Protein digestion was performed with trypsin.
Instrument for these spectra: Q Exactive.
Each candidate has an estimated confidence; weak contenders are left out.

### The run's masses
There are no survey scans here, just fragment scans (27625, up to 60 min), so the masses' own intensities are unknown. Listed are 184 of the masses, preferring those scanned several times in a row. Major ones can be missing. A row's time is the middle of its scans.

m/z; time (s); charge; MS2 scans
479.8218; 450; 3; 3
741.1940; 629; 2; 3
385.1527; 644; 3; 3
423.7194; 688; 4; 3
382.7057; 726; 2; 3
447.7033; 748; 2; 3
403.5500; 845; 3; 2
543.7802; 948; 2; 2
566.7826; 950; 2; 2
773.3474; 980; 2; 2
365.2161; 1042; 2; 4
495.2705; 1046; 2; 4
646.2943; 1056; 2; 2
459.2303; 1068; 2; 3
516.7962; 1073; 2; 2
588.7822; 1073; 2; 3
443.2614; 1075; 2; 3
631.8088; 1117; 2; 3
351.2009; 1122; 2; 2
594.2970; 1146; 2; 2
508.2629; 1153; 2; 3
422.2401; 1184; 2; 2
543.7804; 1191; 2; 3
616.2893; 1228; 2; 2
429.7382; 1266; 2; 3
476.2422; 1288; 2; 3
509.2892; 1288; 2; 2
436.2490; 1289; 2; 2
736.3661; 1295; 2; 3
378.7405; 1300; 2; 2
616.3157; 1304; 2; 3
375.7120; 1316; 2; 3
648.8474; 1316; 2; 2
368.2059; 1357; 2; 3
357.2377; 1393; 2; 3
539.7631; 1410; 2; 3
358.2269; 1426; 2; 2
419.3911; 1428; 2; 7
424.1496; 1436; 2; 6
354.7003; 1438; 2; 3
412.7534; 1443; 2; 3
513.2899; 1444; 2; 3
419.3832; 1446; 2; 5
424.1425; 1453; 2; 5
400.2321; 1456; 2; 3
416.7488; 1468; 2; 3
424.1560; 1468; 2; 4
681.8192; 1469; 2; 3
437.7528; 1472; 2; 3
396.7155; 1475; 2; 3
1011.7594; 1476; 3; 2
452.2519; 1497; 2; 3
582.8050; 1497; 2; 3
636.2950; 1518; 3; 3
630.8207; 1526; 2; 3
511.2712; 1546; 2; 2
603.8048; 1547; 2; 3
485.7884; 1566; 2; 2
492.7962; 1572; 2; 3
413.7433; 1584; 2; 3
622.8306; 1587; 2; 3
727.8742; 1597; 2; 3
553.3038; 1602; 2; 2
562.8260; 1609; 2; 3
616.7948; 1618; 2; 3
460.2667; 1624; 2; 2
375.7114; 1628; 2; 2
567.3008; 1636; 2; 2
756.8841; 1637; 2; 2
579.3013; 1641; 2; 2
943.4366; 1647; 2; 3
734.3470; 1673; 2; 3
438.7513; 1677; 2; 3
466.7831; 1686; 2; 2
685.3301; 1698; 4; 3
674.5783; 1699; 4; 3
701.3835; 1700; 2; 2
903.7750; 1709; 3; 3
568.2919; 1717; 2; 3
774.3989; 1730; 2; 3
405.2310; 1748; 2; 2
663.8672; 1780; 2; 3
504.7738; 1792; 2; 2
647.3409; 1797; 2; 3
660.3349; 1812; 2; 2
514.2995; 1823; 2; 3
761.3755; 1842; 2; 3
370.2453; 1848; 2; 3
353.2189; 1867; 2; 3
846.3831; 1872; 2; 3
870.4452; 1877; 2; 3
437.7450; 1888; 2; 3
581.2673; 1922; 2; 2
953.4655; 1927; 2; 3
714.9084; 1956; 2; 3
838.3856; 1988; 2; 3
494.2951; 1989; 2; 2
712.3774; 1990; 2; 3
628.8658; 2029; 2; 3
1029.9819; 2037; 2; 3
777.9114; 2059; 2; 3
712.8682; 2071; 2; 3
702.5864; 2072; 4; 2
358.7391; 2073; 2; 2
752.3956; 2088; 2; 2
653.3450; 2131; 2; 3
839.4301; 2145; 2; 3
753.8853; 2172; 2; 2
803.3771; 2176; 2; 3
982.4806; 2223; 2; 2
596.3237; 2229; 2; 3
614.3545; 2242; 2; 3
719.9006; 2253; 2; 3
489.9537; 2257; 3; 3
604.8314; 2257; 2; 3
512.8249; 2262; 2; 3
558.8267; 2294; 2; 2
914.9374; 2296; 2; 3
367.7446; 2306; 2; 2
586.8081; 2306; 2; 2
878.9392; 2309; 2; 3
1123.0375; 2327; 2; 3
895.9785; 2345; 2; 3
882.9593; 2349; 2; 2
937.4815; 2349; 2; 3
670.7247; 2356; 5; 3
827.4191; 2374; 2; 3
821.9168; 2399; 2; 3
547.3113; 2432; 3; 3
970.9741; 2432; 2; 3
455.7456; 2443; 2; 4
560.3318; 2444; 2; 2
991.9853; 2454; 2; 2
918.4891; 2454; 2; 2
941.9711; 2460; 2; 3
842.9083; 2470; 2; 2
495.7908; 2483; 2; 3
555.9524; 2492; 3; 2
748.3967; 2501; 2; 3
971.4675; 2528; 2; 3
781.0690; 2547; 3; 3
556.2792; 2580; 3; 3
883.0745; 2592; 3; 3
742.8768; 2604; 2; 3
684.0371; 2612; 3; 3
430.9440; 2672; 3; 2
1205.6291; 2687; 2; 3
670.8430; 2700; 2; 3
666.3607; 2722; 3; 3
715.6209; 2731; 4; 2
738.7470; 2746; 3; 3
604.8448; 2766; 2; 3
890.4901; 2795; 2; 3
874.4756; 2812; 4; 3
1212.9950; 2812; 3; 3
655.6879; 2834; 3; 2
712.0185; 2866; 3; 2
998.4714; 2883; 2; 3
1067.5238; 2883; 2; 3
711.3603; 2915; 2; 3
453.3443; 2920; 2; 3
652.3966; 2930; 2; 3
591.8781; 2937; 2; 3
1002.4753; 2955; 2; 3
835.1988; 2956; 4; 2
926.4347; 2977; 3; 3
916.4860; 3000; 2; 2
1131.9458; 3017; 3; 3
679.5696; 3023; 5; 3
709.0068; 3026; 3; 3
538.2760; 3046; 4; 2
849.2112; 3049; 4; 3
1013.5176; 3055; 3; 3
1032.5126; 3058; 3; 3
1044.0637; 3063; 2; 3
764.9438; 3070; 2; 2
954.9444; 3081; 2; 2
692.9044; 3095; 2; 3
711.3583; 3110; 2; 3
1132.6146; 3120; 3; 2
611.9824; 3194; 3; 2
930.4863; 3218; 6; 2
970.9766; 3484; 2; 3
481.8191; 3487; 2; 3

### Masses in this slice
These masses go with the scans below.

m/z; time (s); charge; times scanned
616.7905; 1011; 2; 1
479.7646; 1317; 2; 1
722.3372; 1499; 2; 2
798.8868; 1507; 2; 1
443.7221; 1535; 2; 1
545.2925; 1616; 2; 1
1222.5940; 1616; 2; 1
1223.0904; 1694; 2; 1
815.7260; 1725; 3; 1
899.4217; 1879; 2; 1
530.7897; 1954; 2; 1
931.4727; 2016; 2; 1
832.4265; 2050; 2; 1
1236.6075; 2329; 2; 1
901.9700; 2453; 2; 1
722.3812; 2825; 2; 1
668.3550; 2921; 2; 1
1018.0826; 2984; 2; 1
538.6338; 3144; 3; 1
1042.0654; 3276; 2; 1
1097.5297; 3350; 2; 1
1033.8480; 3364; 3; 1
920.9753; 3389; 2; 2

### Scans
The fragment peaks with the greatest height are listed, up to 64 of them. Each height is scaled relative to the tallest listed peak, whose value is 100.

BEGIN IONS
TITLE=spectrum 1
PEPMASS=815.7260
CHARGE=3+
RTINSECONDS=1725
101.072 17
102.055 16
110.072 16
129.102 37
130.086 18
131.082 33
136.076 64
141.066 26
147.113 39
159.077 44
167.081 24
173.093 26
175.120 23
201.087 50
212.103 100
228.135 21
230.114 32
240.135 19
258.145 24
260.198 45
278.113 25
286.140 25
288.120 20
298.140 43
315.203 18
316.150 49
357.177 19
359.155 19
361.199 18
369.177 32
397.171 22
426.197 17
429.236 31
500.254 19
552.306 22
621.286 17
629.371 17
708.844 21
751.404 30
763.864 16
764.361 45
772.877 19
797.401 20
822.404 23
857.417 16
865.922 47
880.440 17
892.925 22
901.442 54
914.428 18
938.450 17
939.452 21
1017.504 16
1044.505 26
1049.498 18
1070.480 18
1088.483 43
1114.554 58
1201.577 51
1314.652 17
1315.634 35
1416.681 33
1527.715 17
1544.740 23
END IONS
First choice: ASAENGIASVQTNSPHEAQYEIK as its M+1 isotope
Assignment confidence: 0.45
Also possible: ASAEN[Deamidated]GIASVQTNSPHEAQYEIK, probability 0.20; ASAEN[Deamidated]GIASVQTNSPHEAQYELK, probability 0.20
What each peak is for the first candidate:
147.113	y1
260.198	y2
552.306	y4
751.404	y6
880.440	y7
1017.504	y8
1114.554	y9
1201.577	y10
1315.634	y11
1416.681	y12
708.844	y12++
1544.740	y13
772.877	y13++
822.404	y14++
865.922	y15++
901.442	y16++
159.077	b2
230.114	b3
359.155	b4
129.102	y1-H2O
130.086	y1-NH3
500.254	y8-H2O++
1527.715	y13-NH3
763.864	y13-H2O++
764.361	y13-NH3++
857.417	y15-NH3++
892.925	y16-NH3++
141.066	b2-H2O
212.103	b3-H2O
131.082	a2
173.093	AE-CO internal
201.087	AE internal
228.135	VQ internal
240.135	ASV-H2O internal
258.145	ASV internal
288.120	SAE internal
101.072	imm(Q)
102.055	imm(E)
110.072	imm(H)
136.076	imm(Y)

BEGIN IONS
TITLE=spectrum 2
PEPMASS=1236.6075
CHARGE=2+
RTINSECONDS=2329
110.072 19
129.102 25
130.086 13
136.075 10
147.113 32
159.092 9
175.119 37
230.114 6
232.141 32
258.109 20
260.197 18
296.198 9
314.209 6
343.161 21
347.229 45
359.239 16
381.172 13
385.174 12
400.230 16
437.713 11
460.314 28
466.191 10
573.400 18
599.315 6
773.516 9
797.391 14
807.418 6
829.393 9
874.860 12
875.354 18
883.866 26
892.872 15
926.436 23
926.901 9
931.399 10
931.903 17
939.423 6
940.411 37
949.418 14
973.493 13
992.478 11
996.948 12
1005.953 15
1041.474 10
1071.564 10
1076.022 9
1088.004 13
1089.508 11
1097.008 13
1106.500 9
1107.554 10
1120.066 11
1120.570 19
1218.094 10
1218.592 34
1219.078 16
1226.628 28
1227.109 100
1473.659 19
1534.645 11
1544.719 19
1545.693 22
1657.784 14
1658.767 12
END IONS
First choice: QDVMLAGVIAGHTHDEHWDLAR as its M+1 isotope
Assignment confidence: 0.90
What each peak is:
175.119	y1
359.239	y3
926.436	y7
1041.474	y8
1473.659	y12
1657.784	y14
829.393	y14++
343.161	b3
110.072	imm(H)
159.092	imm(W)

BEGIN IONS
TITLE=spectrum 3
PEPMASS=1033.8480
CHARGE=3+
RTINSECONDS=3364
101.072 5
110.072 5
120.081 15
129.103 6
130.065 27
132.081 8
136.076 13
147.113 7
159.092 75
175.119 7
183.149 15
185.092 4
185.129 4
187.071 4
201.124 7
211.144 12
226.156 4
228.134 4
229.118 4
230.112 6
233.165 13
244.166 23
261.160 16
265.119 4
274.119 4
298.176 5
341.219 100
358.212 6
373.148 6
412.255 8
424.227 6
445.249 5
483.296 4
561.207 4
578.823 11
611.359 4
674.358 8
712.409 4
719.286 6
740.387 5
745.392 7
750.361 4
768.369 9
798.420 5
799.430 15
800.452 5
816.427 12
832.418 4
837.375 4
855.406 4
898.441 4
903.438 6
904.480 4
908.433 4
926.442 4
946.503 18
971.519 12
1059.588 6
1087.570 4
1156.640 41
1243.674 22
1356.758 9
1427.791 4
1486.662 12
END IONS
First choice: LFYTGWSASTGEADWALSPLFSTQAAPPK
Assignment confidence: 0.99
What each peak is:
147.113	y1
244.166	y2
341.219	y3
412.255	y4
483.296	y5
611.359	y6
712.409	y7
799.430	y8
946.503	y9
1059.588	y10
1156.640	y11
578.823	y11++
1243.674	y12
1356.758	y13
1427.791	y14
261.160	b2
424.227	b3
768.369	b6
855.406	b7
926.442	b8
1486.662	b14
129.103	y1-H2O
226.156	y2-H2O
750.361	b6-H2O
908.433	b8-H2O
233.165	a2
183.149	PL-CO internal
185.092	SP internal
185.129	AL internal
187.071	GE internal
201.124	LS internal
211.144	PL internal
230.112	TQ internal
265.119	YT internal
274.119	WS internal
298.176	LSP internal
358.212	PLF internal
445.249	SPLF internal
674.358	PLFSTQ internal
101.072	imm(Q)
120.081	imm(F)
136.076	imm(Y)
159.092	imm(W)

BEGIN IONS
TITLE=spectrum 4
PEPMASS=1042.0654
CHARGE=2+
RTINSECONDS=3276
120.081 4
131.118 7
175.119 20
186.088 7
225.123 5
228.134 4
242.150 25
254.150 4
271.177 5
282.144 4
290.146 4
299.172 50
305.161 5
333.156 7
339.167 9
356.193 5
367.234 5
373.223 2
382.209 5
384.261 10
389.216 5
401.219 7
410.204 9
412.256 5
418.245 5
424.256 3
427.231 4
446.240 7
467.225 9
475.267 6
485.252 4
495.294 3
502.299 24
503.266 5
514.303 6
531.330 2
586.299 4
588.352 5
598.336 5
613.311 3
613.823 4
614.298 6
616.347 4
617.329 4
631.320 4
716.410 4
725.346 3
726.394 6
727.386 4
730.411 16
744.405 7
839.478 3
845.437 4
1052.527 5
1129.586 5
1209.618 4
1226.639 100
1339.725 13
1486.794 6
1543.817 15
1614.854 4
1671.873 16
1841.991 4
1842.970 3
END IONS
First choice: IQGIGAGFIPGNLDLDLVDR
Assignment confidence: 0.99
What each peak is:
175.119	y1
290.146	y2
389.216	y3
502.299	y4
617.329	y5
730.411	y6
845.437	y7
1129.586	y10
1226.639	y11
613.823	y11++
1339.725	y12
1486.794	y13
1543.817	y14
1614.854	y15
1671.873	y16
1841.991	y18
242.150	b2
299.172	b3
412.256	b4
744.405	b8
1209.618	y11-NH3
225.123	b2-NH3
282.144	b3-NH3
726.394	b8-H2O
727.386	b8-NH3
839.478	b9-H2O
271.177	a3
384.261	a4
716.410	a8
186.088	QG internal
228.134	NL internal
333.156	GAGF internal
356.193	QGIG internal
382.209	IPGN internal
120.081	imm(F)

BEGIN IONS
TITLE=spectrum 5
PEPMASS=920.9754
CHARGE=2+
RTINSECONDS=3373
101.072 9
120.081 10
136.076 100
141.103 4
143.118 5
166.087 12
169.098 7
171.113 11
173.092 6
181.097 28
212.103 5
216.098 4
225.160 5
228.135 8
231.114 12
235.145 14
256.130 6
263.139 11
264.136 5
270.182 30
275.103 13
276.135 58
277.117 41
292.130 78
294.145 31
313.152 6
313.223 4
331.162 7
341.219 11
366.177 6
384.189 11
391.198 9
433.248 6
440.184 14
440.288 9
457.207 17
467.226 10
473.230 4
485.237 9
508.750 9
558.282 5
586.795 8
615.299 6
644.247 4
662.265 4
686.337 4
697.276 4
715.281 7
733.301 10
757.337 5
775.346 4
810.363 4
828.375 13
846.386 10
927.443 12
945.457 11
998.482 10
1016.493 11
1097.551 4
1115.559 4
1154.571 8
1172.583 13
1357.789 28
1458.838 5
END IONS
First choice: ATGTATDDIVAVGLVYQF
Assignment confidence: 0.99
What each peak is:
166.087	y1
294.145	y2
457.207	y3
173.092	b2
331.162	b4
733.301	b8
846.386	b9
945.457	b10
1016.493	b11
1115.559	b12
1172.583	b13
276.135	y2-H2O
277.117	y2-NH3
440.184	y3-NH3
212.103	b3-H2O
313.152	b4-H2O
384.189	b5-H2O
485.237	b6-H2O
828.375	b9-H2O
927.443	b10-H2O
998.482	b11-H2O
1097.551	b12-H2O
1154.571	b13-H2O
143.118	VA-CO internal
171.113	VA internal
228.135	AVG internal
235.145	VY-CO internal
263.139	VY internal
264.136	YQ-CO internal
270.182	VAV internal
292.130	YQ internal
341.219	AVGL internal
391.198	VYQ internal
433.248	GLVY internal
101.072	imm(Q)
120.081	imm(F)
136.076	imm(Y)

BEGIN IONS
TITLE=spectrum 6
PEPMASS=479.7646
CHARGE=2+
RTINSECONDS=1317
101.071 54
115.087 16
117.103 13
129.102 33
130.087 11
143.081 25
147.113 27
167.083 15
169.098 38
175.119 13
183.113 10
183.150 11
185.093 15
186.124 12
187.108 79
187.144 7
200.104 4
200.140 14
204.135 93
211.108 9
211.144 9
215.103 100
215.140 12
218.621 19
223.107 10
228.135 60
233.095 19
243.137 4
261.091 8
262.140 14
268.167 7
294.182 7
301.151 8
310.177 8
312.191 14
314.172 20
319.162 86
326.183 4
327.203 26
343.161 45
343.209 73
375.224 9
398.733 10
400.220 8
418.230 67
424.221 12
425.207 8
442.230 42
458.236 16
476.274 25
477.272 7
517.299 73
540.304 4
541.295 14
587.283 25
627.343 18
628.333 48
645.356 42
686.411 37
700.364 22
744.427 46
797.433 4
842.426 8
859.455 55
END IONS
First choice: VDVQVVDGK
Assignment confidence: 0.99
What each peak is:
147.113	y1
204.135	y2
319.162	y3
418.230	y4
517.299	y5
645.356	y6
744.427	y7
859.455	y8
215.103	b2
314.172	b3
442.230	b4
541.295	b5
129.102	y1-H2O
130.087	y1-NH3
186.124	y2-H2O
301.151	y3-H2O
400.220	y4-H2O
627.343	y6-H2O
628.333	y6-NH3
842.426	y8-NH3
424.221	b4-H2O
425.207	b4-NH3
187.108	a2
200.140	VQ-CO internal
228.135	VQ internal
327.203	VQV internal
343.161	DVQ internal
101.071	imm(Q)

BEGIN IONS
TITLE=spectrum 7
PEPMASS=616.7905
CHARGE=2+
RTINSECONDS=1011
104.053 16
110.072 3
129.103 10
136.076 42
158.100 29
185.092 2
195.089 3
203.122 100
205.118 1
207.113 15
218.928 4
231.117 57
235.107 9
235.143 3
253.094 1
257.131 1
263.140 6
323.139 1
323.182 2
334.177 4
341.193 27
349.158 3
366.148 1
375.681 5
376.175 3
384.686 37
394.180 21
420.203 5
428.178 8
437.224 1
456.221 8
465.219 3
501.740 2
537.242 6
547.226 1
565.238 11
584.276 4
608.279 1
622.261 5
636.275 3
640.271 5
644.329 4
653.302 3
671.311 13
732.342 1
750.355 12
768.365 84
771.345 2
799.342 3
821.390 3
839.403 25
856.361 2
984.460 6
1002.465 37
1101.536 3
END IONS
First choice: MVYAPSQDHGK
Assignment confidence: 0.99
What each peak is:
341.193	y3
456.221	y4
584.276	y5
671.311	y6
768.365	y7
384.686	y7++
839.403	y8
420.203	y8++
1002.465	y9
501.740	y9++
1101.536	y10
231.117	b2
394.180	b3
465.219	b4
129.103	y1-H2O
323.182	y3-H2O
653.302	y6-H2O
750.355	y7-H2O
375.681	y7-H2O++
821.390	y8-H2O
984.460	y9-H2O
203.122	a2
437.224	a4
608.279	precursor-NH3++
185.092	PS internal
195.089	HG internal
207.113	YA-CO internal
235.107	YA internal
235.143	VY-CO internal
253.094	DH internal
263.140	VY internal
334.177	VYA internal
428.178	PSQD internal
565.238	PSQDH internal
622.261	PSQDHG internal
104.053	imm(M)
110.072	imm(H)
136.076	imm(Y)

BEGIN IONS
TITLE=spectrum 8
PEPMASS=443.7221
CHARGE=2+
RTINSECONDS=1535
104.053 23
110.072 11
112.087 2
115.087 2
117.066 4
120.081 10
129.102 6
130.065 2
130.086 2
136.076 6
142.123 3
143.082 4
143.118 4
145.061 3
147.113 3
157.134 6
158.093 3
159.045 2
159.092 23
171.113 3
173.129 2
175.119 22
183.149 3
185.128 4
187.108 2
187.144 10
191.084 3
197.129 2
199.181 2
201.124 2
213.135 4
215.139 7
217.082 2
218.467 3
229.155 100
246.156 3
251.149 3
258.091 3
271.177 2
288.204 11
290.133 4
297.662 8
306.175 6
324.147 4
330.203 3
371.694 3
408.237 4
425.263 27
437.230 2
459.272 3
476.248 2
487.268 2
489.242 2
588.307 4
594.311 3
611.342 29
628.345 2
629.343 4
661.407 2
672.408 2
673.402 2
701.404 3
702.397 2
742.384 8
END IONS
First choice: GSMWHLR
Assignment confidence: 0.99
What each peak is:
175.119	y1
288.204	y2
425.263	y3
611.342	y4
306.175	y4++
742.384	y5
371.694	y5++
145.061	b2
158.093	y1-NH3
271.177	y2-NH3
408.237	y3-NH3
594.311	y4-NH3
297.662	y4-NH3++
258.091	b3-H2O
117.066	a2
251.149	HL internal
324.147	WH internal
437.230	WHL internal
104.053	imm(M)
110.072	imm(H)
112.087	imm(R-NH3)
159.092	imm(W)

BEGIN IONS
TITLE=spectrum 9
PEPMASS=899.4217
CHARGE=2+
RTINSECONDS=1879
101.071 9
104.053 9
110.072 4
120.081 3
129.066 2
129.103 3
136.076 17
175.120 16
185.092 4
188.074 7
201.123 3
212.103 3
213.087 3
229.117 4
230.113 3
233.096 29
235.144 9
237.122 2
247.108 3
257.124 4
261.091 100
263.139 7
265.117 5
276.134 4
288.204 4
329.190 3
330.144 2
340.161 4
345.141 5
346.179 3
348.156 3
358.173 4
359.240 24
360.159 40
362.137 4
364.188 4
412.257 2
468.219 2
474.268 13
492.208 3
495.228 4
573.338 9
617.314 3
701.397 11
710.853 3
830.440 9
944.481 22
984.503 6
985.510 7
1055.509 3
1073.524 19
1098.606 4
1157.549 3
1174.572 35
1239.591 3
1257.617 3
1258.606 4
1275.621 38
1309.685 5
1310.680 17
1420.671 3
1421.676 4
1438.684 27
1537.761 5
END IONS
First choice: MEVYTTENEQVDALR
Assignment confidence: 0.99
What each peak is:
175.120	y1
288.204	y2
359.240	y3
474.268	y4
573.338	y5
701.397	y6
830.440	y7
944.481	y8
1073.524	y9
1174.572	y10
1275.621	y11
1438.684	y12
1537.761	y13
261.091	b2
360.159	b3
1055.509	y9-H2O
1157.549	y10-NH3
1257.617	y11-H2O
1420.671	y12-H2O
233.096	a2
201.123	EV-CO internal
229.117	EV internal
235.144	VY-CO internal
237.122	YT-CO internal
247.108	YT-H2O internal
263.139	VY internal
265.117	YT internal
345.141	TEN internal
346.179	VYT-H2O internal
364.188	VYT internal
101.071	imm(Q)
104.053	imm(M)
136.076	imm(Y)
1421.676	y12-H2O M+1

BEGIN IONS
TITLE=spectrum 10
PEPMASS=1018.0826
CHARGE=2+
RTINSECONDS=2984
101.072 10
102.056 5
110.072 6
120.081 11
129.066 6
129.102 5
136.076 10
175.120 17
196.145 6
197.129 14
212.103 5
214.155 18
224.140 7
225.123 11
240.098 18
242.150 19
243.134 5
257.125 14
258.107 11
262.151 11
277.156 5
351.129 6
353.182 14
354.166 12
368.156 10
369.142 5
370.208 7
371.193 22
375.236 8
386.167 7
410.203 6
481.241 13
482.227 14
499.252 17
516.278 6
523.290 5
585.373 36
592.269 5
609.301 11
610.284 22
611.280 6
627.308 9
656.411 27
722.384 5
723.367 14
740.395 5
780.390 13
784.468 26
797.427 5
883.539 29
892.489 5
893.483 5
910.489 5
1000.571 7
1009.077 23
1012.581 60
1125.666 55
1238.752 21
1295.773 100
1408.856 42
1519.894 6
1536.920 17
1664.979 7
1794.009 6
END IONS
First choice: QLEQQLGLIEVQAPILSR
Assignment confidence: 0.99
What each peak is:
175.120	y1
262.151	y2
375.236	y3
585.373	y5
656.411	y6
784.468	y7
883.539	y8
1012.581	y9
1125.666	y10
1238.752	y11
1295.773	y12
1408.856	y13
1536.920	y14
1664.979	y15
1794.009	y16
242.150	b2
371.193	b3
499.252	b4
627.308	b5
740.395	b6
1519.894	y14-NH3
224.140	b2-H2O
225.123	b2-NH3
353.182	b3-H2O
354.166	b3-NH3
481.241	b4-H2O
482.227	b4-NH3
609.301	b5-H2O
610.284	b5-NH3
722.384	b6-H2O
723.367	b6-NH3
780.390	b7-NH3
892.489	b8-H2O
101.072	a1
214.155	a2
1009.077	precursor-H2O++
240.098	EQ-H2O internal
243.134	LE internal
257.125	QQ internal
258.107	EQ internal
368.156	EQQ-H2O internal
370.208	QQL internal
386.167	EQQ internal
102.056	imm(E)

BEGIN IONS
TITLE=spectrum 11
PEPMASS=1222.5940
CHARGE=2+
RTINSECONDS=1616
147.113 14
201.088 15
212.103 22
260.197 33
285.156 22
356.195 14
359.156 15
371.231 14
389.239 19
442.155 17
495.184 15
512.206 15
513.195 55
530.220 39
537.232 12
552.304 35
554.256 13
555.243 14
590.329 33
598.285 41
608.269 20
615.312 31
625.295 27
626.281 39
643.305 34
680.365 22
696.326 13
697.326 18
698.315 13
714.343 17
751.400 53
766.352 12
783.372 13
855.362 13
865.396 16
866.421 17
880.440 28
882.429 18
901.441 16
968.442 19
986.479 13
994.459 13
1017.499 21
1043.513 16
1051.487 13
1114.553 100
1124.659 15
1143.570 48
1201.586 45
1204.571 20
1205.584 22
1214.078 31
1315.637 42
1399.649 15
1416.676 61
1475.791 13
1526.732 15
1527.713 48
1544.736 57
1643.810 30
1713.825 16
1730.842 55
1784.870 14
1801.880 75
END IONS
First choice: ASAENGIASVQTNSPHEAQYELK
Assignment confidence: 0.65
Also possible: ASAENGIASVQTNSPHEAQYEIK, probability 0.35
What each peak is for the first candidate:
147.113	y1
260.197	y2
389.239	y3
552.304	y4
680.365	y5
751.400	y6
880.440	y7
1017.499	y8
1114.553	y9
1201.586	y10
1315.637	y11
1416.676	y12
1544.736	y13
1643.810	y14
1730.842	y15
1801.880	y16
901.441	y16++
1043.513	y19++
359.156	b4
530.220	b6
643.305	b7
714.343	b8
371.231	y3-H2O
1399.649	y12-NH3
1526.732	y13-H2O
1527.713	y13-NH3
1713.825	y15-NH3
212.103	b3-H2O
512.206	b6-H2O
513.195	b6-NH3
625.295	b7-H2O
626.281	b7-NH3
696.326	b8-H2O
783.372	b9-H2O
882.429	b10-H2O
615.312	a7
1214.078	precursor-NH3++
201.088	AE internal
285.156	NGI internal
356.195	NGIA internal

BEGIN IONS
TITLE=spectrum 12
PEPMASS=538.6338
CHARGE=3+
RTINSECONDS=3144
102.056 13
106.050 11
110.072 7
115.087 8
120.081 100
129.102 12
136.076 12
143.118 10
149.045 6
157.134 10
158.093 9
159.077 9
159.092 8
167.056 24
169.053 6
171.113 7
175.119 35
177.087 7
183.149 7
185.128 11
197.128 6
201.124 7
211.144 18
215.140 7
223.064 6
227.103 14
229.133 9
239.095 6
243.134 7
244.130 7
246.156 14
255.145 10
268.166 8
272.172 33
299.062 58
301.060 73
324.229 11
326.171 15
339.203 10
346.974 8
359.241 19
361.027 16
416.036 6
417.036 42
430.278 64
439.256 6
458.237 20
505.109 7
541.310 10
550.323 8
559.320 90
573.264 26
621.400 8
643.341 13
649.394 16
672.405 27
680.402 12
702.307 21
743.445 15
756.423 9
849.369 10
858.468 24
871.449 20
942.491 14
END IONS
First choice: DKLTQGLDALEALAR
Assignment confidence: 0.99
What each peak is:
175.119	y1
246.156	y2
359.241	y3
430.278	y4
559.320	y5
672.405	y6
743.445	y7
858.468	y8
244.130	b2
643.341	b6
756.423	b7
871.449	b8
942.491	b9
158.093	y1-NH3
229.133	y2-NH3
541.310	y5-H2O
227.103	b2-NH3
339.203	b3-H2O
102.056	imm(E)

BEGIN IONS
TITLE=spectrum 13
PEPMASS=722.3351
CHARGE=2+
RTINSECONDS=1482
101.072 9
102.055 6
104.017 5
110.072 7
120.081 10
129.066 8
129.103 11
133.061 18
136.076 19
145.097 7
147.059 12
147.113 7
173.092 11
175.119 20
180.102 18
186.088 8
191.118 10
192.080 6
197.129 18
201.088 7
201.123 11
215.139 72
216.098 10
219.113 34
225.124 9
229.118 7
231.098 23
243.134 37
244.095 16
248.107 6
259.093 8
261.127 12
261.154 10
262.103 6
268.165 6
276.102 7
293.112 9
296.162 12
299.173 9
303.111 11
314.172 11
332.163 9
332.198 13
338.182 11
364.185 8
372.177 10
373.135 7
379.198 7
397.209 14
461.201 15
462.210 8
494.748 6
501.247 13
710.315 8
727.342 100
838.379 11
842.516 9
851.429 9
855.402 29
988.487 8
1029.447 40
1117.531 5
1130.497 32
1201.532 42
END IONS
First choice: EIATC[Propionamide]QPEYYR
Assignment confidence: 0.99
What each peak is:
175.119	y1
338.182	y2
501.247	y3
727.342	y5
855.402	y6
1029.447	y7
1130.497	y8
1201.532	y9
243.134	b2
314.172	b3
710.315	y5-NH3
838.379	y6-NH3
225.124	b2-H2O
296.162	b3-H2O
397.209	b4-H2O
102.055	a1
215.139	a2
145.097	AT-CO internal
173.092	AT internal
248.107	TC[Propionamide]-CO internal
276.102	TC[Propionamide] internal
293.112	EY internal
303.111	C[Propionamide]Q internal
101.072	imm(Q)
136.076	imm(Y)

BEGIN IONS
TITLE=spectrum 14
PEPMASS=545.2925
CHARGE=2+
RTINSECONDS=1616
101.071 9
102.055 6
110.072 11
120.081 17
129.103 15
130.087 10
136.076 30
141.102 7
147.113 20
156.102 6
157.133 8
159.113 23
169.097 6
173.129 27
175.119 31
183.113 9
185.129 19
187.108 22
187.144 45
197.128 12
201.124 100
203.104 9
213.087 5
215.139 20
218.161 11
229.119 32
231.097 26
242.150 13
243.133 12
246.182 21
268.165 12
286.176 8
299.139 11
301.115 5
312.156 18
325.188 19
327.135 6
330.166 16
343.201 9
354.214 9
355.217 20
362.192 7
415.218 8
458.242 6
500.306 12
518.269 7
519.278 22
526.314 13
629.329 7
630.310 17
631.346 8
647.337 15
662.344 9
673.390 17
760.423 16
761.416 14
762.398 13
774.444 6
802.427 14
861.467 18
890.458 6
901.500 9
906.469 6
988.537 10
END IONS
First choice: DLTLQGTDVK
Assignment confidence: 0.99
What each peak is:
147.113	y1
246.182	y2
519.278	y5
647.337	y6
760.423	y7
861.467	y8
229.119	b2
330.166	b3
129.103	y1-H2O
130.087	y1-NH3
343.201	y3-H2O
629.329	y6-H2O
630.310	y6-NH3
312.156	b3-H2O
201.124	a2
101.071	imm(Q)

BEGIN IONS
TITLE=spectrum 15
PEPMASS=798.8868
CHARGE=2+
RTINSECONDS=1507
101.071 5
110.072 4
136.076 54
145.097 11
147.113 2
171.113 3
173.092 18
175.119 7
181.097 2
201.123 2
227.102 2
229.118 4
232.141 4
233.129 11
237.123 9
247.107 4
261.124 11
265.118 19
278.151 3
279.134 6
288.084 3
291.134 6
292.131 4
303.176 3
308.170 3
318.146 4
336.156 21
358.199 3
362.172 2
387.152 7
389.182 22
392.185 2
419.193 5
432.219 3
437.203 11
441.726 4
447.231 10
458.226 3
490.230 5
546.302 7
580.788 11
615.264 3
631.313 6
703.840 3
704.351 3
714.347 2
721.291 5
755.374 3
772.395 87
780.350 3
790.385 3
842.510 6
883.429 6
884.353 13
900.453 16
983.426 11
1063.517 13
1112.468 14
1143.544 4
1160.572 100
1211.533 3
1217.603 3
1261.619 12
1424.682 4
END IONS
First choice: TAYTPYQPEVSQGR
Assignment confidence: 0.99
What each peak is:
175.119	y1
232.141	y2
447.231	y4
546.302	y5
772.395	y7
900.453	y8
1063.517	y9
1160.572	y10
580.788	y10++
1261.619	y11
631.313	y11++
1424.682	y12
173.092	b2
336.156	b3
437.203	b4
755.374	y7-NH3
883.429	y8-NH3
441.726	y8-H2O++
1143.544	y10-NH3
703.840	y12-H2O++
318.146	b3-H2O
419.193	b4-H2O
145.097	a2
201.123	EV-CO internal
227.102	PE internal
229.118	EV internal
233.129	PY-CO internal
237.123	YT-CO internal
247.107	YT-H2O internal
261.124	PY internal
265.118	YT internal
292.131	YQ internal
362.172	YTP internal
389.182	PYQ internal
490.230	TPYQ internal
714.347	PYQPEV internal
101.071	imm(Q)
136.076	imm(Y)

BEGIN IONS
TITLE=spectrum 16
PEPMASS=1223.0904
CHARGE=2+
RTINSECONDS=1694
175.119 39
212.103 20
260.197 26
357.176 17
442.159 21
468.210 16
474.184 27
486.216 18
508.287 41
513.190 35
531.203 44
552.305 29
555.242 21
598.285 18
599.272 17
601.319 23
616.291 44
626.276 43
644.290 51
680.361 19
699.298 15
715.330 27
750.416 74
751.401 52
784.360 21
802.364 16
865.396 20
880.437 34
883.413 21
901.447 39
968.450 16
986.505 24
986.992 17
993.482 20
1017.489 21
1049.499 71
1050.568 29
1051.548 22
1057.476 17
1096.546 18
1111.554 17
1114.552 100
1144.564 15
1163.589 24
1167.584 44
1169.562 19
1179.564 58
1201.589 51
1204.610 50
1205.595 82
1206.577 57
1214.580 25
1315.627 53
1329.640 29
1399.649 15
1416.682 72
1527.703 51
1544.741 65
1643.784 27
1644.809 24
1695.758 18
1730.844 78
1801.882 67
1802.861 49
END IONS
First choice: ASAEN[Deamidated]GIASVQTNSPHEAQYEIK
Assignment confidence: 0.45
Also possible: ASAEN[Deamidated]GIASVQTNSPHEAQYELK, probability 0.45
What each peak is for the first candidate:
260.197	y2
552.305	y4
680.361	y5
751.401	y6
880.437	y7
1017.489	y8
1114.552	y9
1201.589	y10
1315.627	y11
1416.682	y12
1544.741	y13
1643.784	y14
1730.844	y15
1801.882	y16
901.447	y16++
986.505	y18++
474.184	b5
531.203	b6
644.290	b7
715.330	b8
802.364	b9
883.413	b18++
1096.546	y9-H2O
1399.649	y12-NH3
1527.703	y13-NH3
212.103	b3-H2O
513.190	b6-H2O
626.276	b7-H2O
784.360	b9-H2O
616.291	a7
1214.580	precursor-NH3++
357.176	N[Deamidated]GIA internal

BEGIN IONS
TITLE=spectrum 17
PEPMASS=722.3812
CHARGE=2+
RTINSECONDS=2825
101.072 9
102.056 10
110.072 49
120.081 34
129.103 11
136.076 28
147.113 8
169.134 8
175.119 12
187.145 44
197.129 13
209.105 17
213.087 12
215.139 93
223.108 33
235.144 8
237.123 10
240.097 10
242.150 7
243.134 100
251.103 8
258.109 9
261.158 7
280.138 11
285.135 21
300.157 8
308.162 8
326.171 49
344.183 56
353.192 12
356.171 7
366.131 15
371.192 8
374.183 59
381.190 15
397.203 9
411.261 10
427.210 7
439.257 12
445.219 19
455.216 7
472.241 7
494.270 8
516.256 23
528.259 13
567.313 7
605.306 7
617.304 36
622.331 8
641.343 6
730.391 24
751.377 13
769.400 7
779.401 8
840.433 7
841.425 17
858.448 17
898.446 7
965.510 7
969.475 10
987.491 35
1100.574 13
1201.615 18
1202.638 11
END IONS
First choice: LETLEQLTAAHFA
Assignment confidence: 0.99
What each peak is:
237.123	y2
374.183	y3
445.219	y4
516.256	y5
617.304	y6
730.391	y7
858.448	y8
987.491	y9
1100.574	y10
1201.615	y11
243.134	b2
344.183	b3
356.171	y3-H2O
427.210	y4-H2O
840.433	y8-H2O
841.425	y8-NH3
969.475	y9-H2O
326.171	b3-H2O
439.257	b4-H2O
215.139	a2
209.105	AH internal
240.097	EQ-H2O internal
242.150	QL internal
258.109	EQ internal
285.135	HF internal
371.192	LEQ internal
381.190	TAAH internal
472.241	TLEQ internal
101.072	imm(Q)
102.056	imm(E)
110.072	imm(H)
120.081	imm(F)

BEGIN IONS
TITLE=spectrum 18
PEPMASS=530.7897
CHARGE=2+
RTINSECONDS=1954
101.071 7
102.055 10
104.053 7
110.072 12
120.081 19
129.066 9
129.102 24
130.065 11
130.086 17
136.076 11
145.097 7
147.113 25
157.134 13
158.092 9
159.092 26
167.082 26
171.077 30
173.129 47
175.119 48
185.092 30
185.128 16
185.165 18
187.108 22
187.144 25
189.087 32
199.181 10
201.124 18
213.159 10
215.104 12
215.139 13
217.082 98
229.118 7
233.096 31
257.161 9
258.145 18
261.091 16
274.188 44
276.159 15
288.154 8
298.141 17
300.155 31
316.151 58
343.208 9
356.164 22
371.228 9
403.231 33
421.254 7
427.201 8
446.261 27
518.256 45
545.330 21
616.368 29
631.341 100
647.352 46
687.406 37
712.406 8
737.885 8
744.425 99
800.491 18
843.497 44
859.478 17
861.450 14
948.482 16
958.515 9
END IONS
First choice: EMLAAVGLEK
Assignment confidence: 0.99
What each peak is:
147.113	y1
276.159	y2
446.261	y4
545.330	y5
616.368	y6
687.406	y7
800.491	y8
261.091	b2
129.102	y1-H2O
130.086	y1-NH3
258.145	y2-H2O
371.228	y3-H2O
356.164	b3-H2O
427.201	b4-H2O
102.055	a1
233.096	a2
300.155	GLE internal
104.053	imm(M)
Probably co-isolated: TDVLLDEVR (2+), giving y1 175.119, b2 217.082, y2 274.188, b3 316.151, y3 403.231, y4 518.256, y5 631.341, y6 744.425, y7 843.497

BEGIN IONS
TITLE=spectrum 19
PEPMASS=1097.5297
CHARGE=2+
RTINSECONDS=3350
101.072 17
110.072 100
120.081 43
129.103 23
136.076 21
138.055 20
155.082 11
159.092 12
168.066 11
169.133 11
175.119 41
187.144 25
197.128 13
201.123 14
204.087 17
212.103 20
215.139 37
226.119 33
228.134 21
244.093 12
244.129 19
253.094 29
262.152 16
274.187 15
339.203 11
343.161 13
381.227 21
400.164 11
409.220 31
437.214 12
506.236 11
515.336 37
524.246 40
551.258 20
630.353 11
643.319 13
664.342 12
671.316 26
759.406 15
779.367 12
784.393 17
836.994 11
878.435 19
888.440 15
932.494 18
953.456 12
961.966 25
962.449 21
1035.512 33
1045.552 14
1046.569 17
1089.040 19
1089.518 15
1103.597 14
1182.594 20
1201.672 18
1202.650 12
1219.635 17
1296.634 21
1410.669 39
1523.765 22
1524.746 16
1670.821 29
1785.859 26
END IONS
First choice: GTLHDFLNNFFEEDLQVR
Assignment confidence: 0.99
What each peak is:
175.119	y1
274.187	y2
515.336	y4
630.353	y5
759.406	y6
888.440	y7
1035.512	y8
1182.594	y9
1296.634	y10
1410.669	y11
1523.765	y12
1670.821	y13
1785.859	y14
961.966	y15++
409.220	b4
524.246	b5
671.316	b6
784.393	b7
953.456	y15-NH3++
506.236	b5-H2O
381.227	a4
643.319	a6
1089.040	precursor-NH3++
187.144	TL-CO internal
197.128	TL-H2O internal
215.139	TL internal
228.134	LN internal
253.094	HD internal
400.164	HDF internal
101.072	imm(Q)
110.072	imm(H)
120.081	imm(F)

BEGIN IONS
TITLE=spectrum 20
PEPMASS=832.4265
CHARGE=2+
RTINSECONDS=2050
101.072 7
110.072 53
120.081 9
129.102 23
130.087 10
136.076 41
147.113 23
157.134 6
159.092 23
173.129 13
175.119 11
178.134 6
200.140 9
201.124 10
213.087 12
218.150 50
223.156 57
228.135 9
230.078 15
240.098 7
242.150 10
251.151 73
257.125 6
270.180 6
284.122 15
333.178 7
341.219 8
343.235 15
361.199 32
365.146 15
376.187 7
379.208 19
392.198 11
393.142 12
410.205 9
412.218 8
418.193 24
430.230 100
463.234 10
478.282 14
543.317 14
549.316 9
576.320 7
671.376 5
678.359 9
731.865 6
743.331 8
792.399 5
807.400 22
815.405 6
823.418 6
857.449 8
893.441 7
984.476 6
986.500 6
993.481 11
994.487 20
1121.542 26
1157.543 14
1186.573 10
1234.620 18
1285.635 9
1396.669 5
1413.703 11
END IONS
First choice: HLQVAEEWQIPDAK
Assignment confidence: 0.99
What each peak is:
147.113	y1
218.150	y2
333.178	y3
430.230	y4
543.317	y5
671.376	y6
857.449	y7
986.500	y8
1186.573	y10
1285.635	y11
1413.703	y12
251.151	b2
379.208	b3
478.282	b4
549.316	b5
678.359	b6
807.400	b7
993.481	b8
1121.542	b9
1234.620	b10
129.102	y1-H2O
130.087	y1-NH3
200.140	y2-H2O
201.124	y2-NH3
412.218	y4-H2O
1396.669	y12-NH3
361.199	b3-H2O
223.156	a2
823.418	precursor-H2O++
213.087	PD internal
228.135	QV internal
242.150	LQ internal
284.122	PDA internal
341.219	LQV internal
101.072	imm(Q)
110.072	imm(H)
159.092	imm(W)

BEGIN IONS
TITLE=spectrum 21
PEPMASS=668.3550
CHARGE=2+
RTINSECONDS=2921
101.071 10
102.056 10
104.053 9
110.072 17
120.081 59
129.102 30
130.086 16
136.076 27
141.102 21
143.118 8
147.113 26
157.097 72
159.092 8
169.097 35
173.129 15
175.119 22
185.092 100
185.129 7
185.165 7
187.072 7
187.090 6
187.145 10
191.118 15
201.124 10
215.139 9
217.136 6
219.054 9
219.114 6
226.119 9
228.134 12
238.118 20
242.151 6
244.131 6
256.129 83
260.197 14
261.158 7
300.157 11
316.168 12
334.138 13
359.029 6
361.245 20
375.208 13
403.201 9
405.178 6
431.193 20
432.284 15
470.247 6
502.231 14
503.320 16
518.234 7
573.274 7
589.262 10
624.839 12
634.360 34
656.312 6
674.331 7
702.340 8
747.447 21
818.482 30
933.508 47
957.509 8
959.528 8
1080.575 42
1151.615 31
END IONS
First choice: SPAFDAIMAATLK
Assignment confidence: 0.99
What each peak is:
147.113	y1
260.197	y2
361.245	y3
432.284	y4
503.320	y5
634.360	y6
747.447	y7
818.482	y8
933.508	y9
1080.575	y10
1151.615	y11
624.839	y12++
185.092	b2
256.129	b3
403.201	b4
589.262	b6
702.340	b7
129.102	y1-H2O
130.086	y1-NH3
238.118	b3-H2O
157.097	a2
228.134	a3
141.102	PA-CO internal
169.097	PA internal
185.129	AI internal
187.072	DA internal
187.145	TL-CO internal
191.118	AF-CO internal
215.139	TL internal
219.114	AF internal
226.119	AAT-H2O internal
244.131	AAT internal
300.157	DAI internal
316.168	PAF internal
334.138	AFD internal
405.178	AFDA internal
431.193	PAFD internal
502.231	PAFDA internal
104.053	imm(M)
120.081	imm(F)

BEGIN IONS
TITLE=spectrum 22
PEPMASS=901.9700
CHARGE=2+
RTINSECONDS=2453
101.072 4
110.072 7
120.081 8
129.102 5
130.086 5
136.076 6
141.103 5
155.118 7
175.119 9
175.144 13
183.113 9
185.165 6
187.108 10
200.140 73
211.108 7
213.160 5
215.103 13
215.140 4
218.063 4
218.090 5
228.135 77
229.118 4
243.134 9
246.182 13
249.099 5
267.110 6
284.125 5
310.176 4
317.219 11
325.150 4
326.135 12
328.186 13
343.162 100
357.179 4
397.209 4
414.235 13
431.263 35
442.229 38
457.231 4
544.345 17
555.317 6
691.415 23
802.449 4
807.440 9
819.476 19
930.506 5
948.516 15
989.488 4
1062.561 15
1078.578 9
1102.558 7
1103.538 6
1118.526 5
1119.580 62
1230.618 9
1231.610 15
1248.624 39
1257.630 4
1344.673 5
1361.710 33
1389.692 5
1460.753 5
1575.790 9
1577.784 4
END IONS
First choice: VDVVSALEMEQAVQQR as its M+1 isotope
Assignment confidence: 0.60
What each peak is:
175.119	y1
989.488	y8
1118.526	y9
1231.610	y10
1389.692	y12
215.103	b2
187.108	a2
101.072	imm(Q)

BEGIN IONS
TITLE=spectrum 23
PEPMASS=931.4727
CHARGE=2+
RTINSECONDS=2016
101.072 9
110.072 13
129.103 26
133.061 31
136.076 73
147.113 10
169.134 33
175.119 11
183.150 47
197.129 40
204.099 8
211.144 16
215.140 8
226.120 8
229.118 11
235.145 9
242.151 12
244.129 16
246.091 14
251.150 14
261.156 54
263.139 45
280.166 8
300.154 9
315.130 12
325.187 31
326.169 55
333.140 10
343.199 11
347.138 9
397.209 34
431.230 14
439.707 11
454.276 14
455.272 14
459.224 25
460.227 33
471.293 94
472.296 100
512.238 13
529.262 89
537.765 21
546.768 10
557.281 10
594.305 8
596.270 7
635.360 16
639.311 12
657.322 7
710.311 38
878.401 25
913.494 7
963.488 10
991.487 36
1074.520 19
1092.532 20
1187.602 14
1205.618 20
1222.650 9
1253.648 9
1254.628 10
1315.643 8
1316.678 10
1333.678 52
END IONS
First choice: HLSEENPALTLQPVEAN
Assignment confidence: 0.99
What each peak is:
133.061	y1
204.099	y2
333.140	y3
529.262	y5
657.322	y6
251.150	b2
596.270	b5
710.311	b6
878.401	b8
439.707	b8++
991.487	b9
1092.532	b10
546.768	b10++
1205.618	b11
1333.678	b12
315.130	y3-H2O
512.238	y5-NH3
639.311	y6-H2O
1074.520	b10-H2O
537.765	b10-H2O++
1187.602	b11-H2O
594.305	b11-H2O++
963.488	a9
300.154	VEA internal
325.187	QPV internal
326.169	PVE internal
343.199	TLQ internal
397.209	PVEA internal
101.072	imm(Q)
110.072	imm(H)

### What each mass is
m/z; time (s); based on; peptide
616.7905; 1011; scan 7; MVYAPSQDHGK
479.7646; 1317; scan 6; VDVQVVDGK
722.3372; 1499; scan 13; EIATC[Propionamide]QPEYYR
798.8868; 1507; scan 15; TAYTPYQPEVSQGR
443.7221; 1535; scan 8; GSMWHLR
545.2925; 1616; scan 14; DLTLQGTDVK
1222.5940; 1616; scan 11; ASAENGIASVQTNSPHEAQYELK (I or L uncertain)
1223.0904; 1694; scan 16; ASAEN[Deamidated]GIASVQTNSPHEAQYEIK (I or L uncertain)
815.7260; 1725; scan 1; ASAENGIASVQTNSPHEAQYEIK as its M+1 isotope (I or L uncertain)
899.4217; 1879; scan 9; MEVYTTENEQVDALR
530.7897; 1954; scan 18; EMLAAVGLEK
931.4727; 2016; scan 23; HLSEENPALTLQPVEAN
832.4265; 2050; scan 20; HLQVAEEWQIPDAK
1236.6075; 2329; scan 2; QDVMLAGVIAGHTHDEHWDLAR as its M+1 isotope
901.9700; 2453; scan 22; VDVVSALEMEQAVQQR as its M+1 isotope (uncertain)
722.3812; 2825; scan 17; LETLEQLTAAHFA
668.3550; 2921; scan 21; SPAFDAIMAATLK
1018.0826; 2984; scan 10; QLEQQLGLIEVQAPILSR
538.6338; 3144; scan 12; DKLTQGLDALEALAR
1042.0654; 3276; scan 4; IQGIGAGFIPGNLDLDLVDR
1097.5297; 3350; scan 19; GTLHDFLNNFFEEDLQVR
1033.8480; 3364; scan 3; LFYTGWSASTGEADWALSPLFSTQAAPPK
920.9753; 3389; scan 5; ATGTATDDIVAVGLVYQF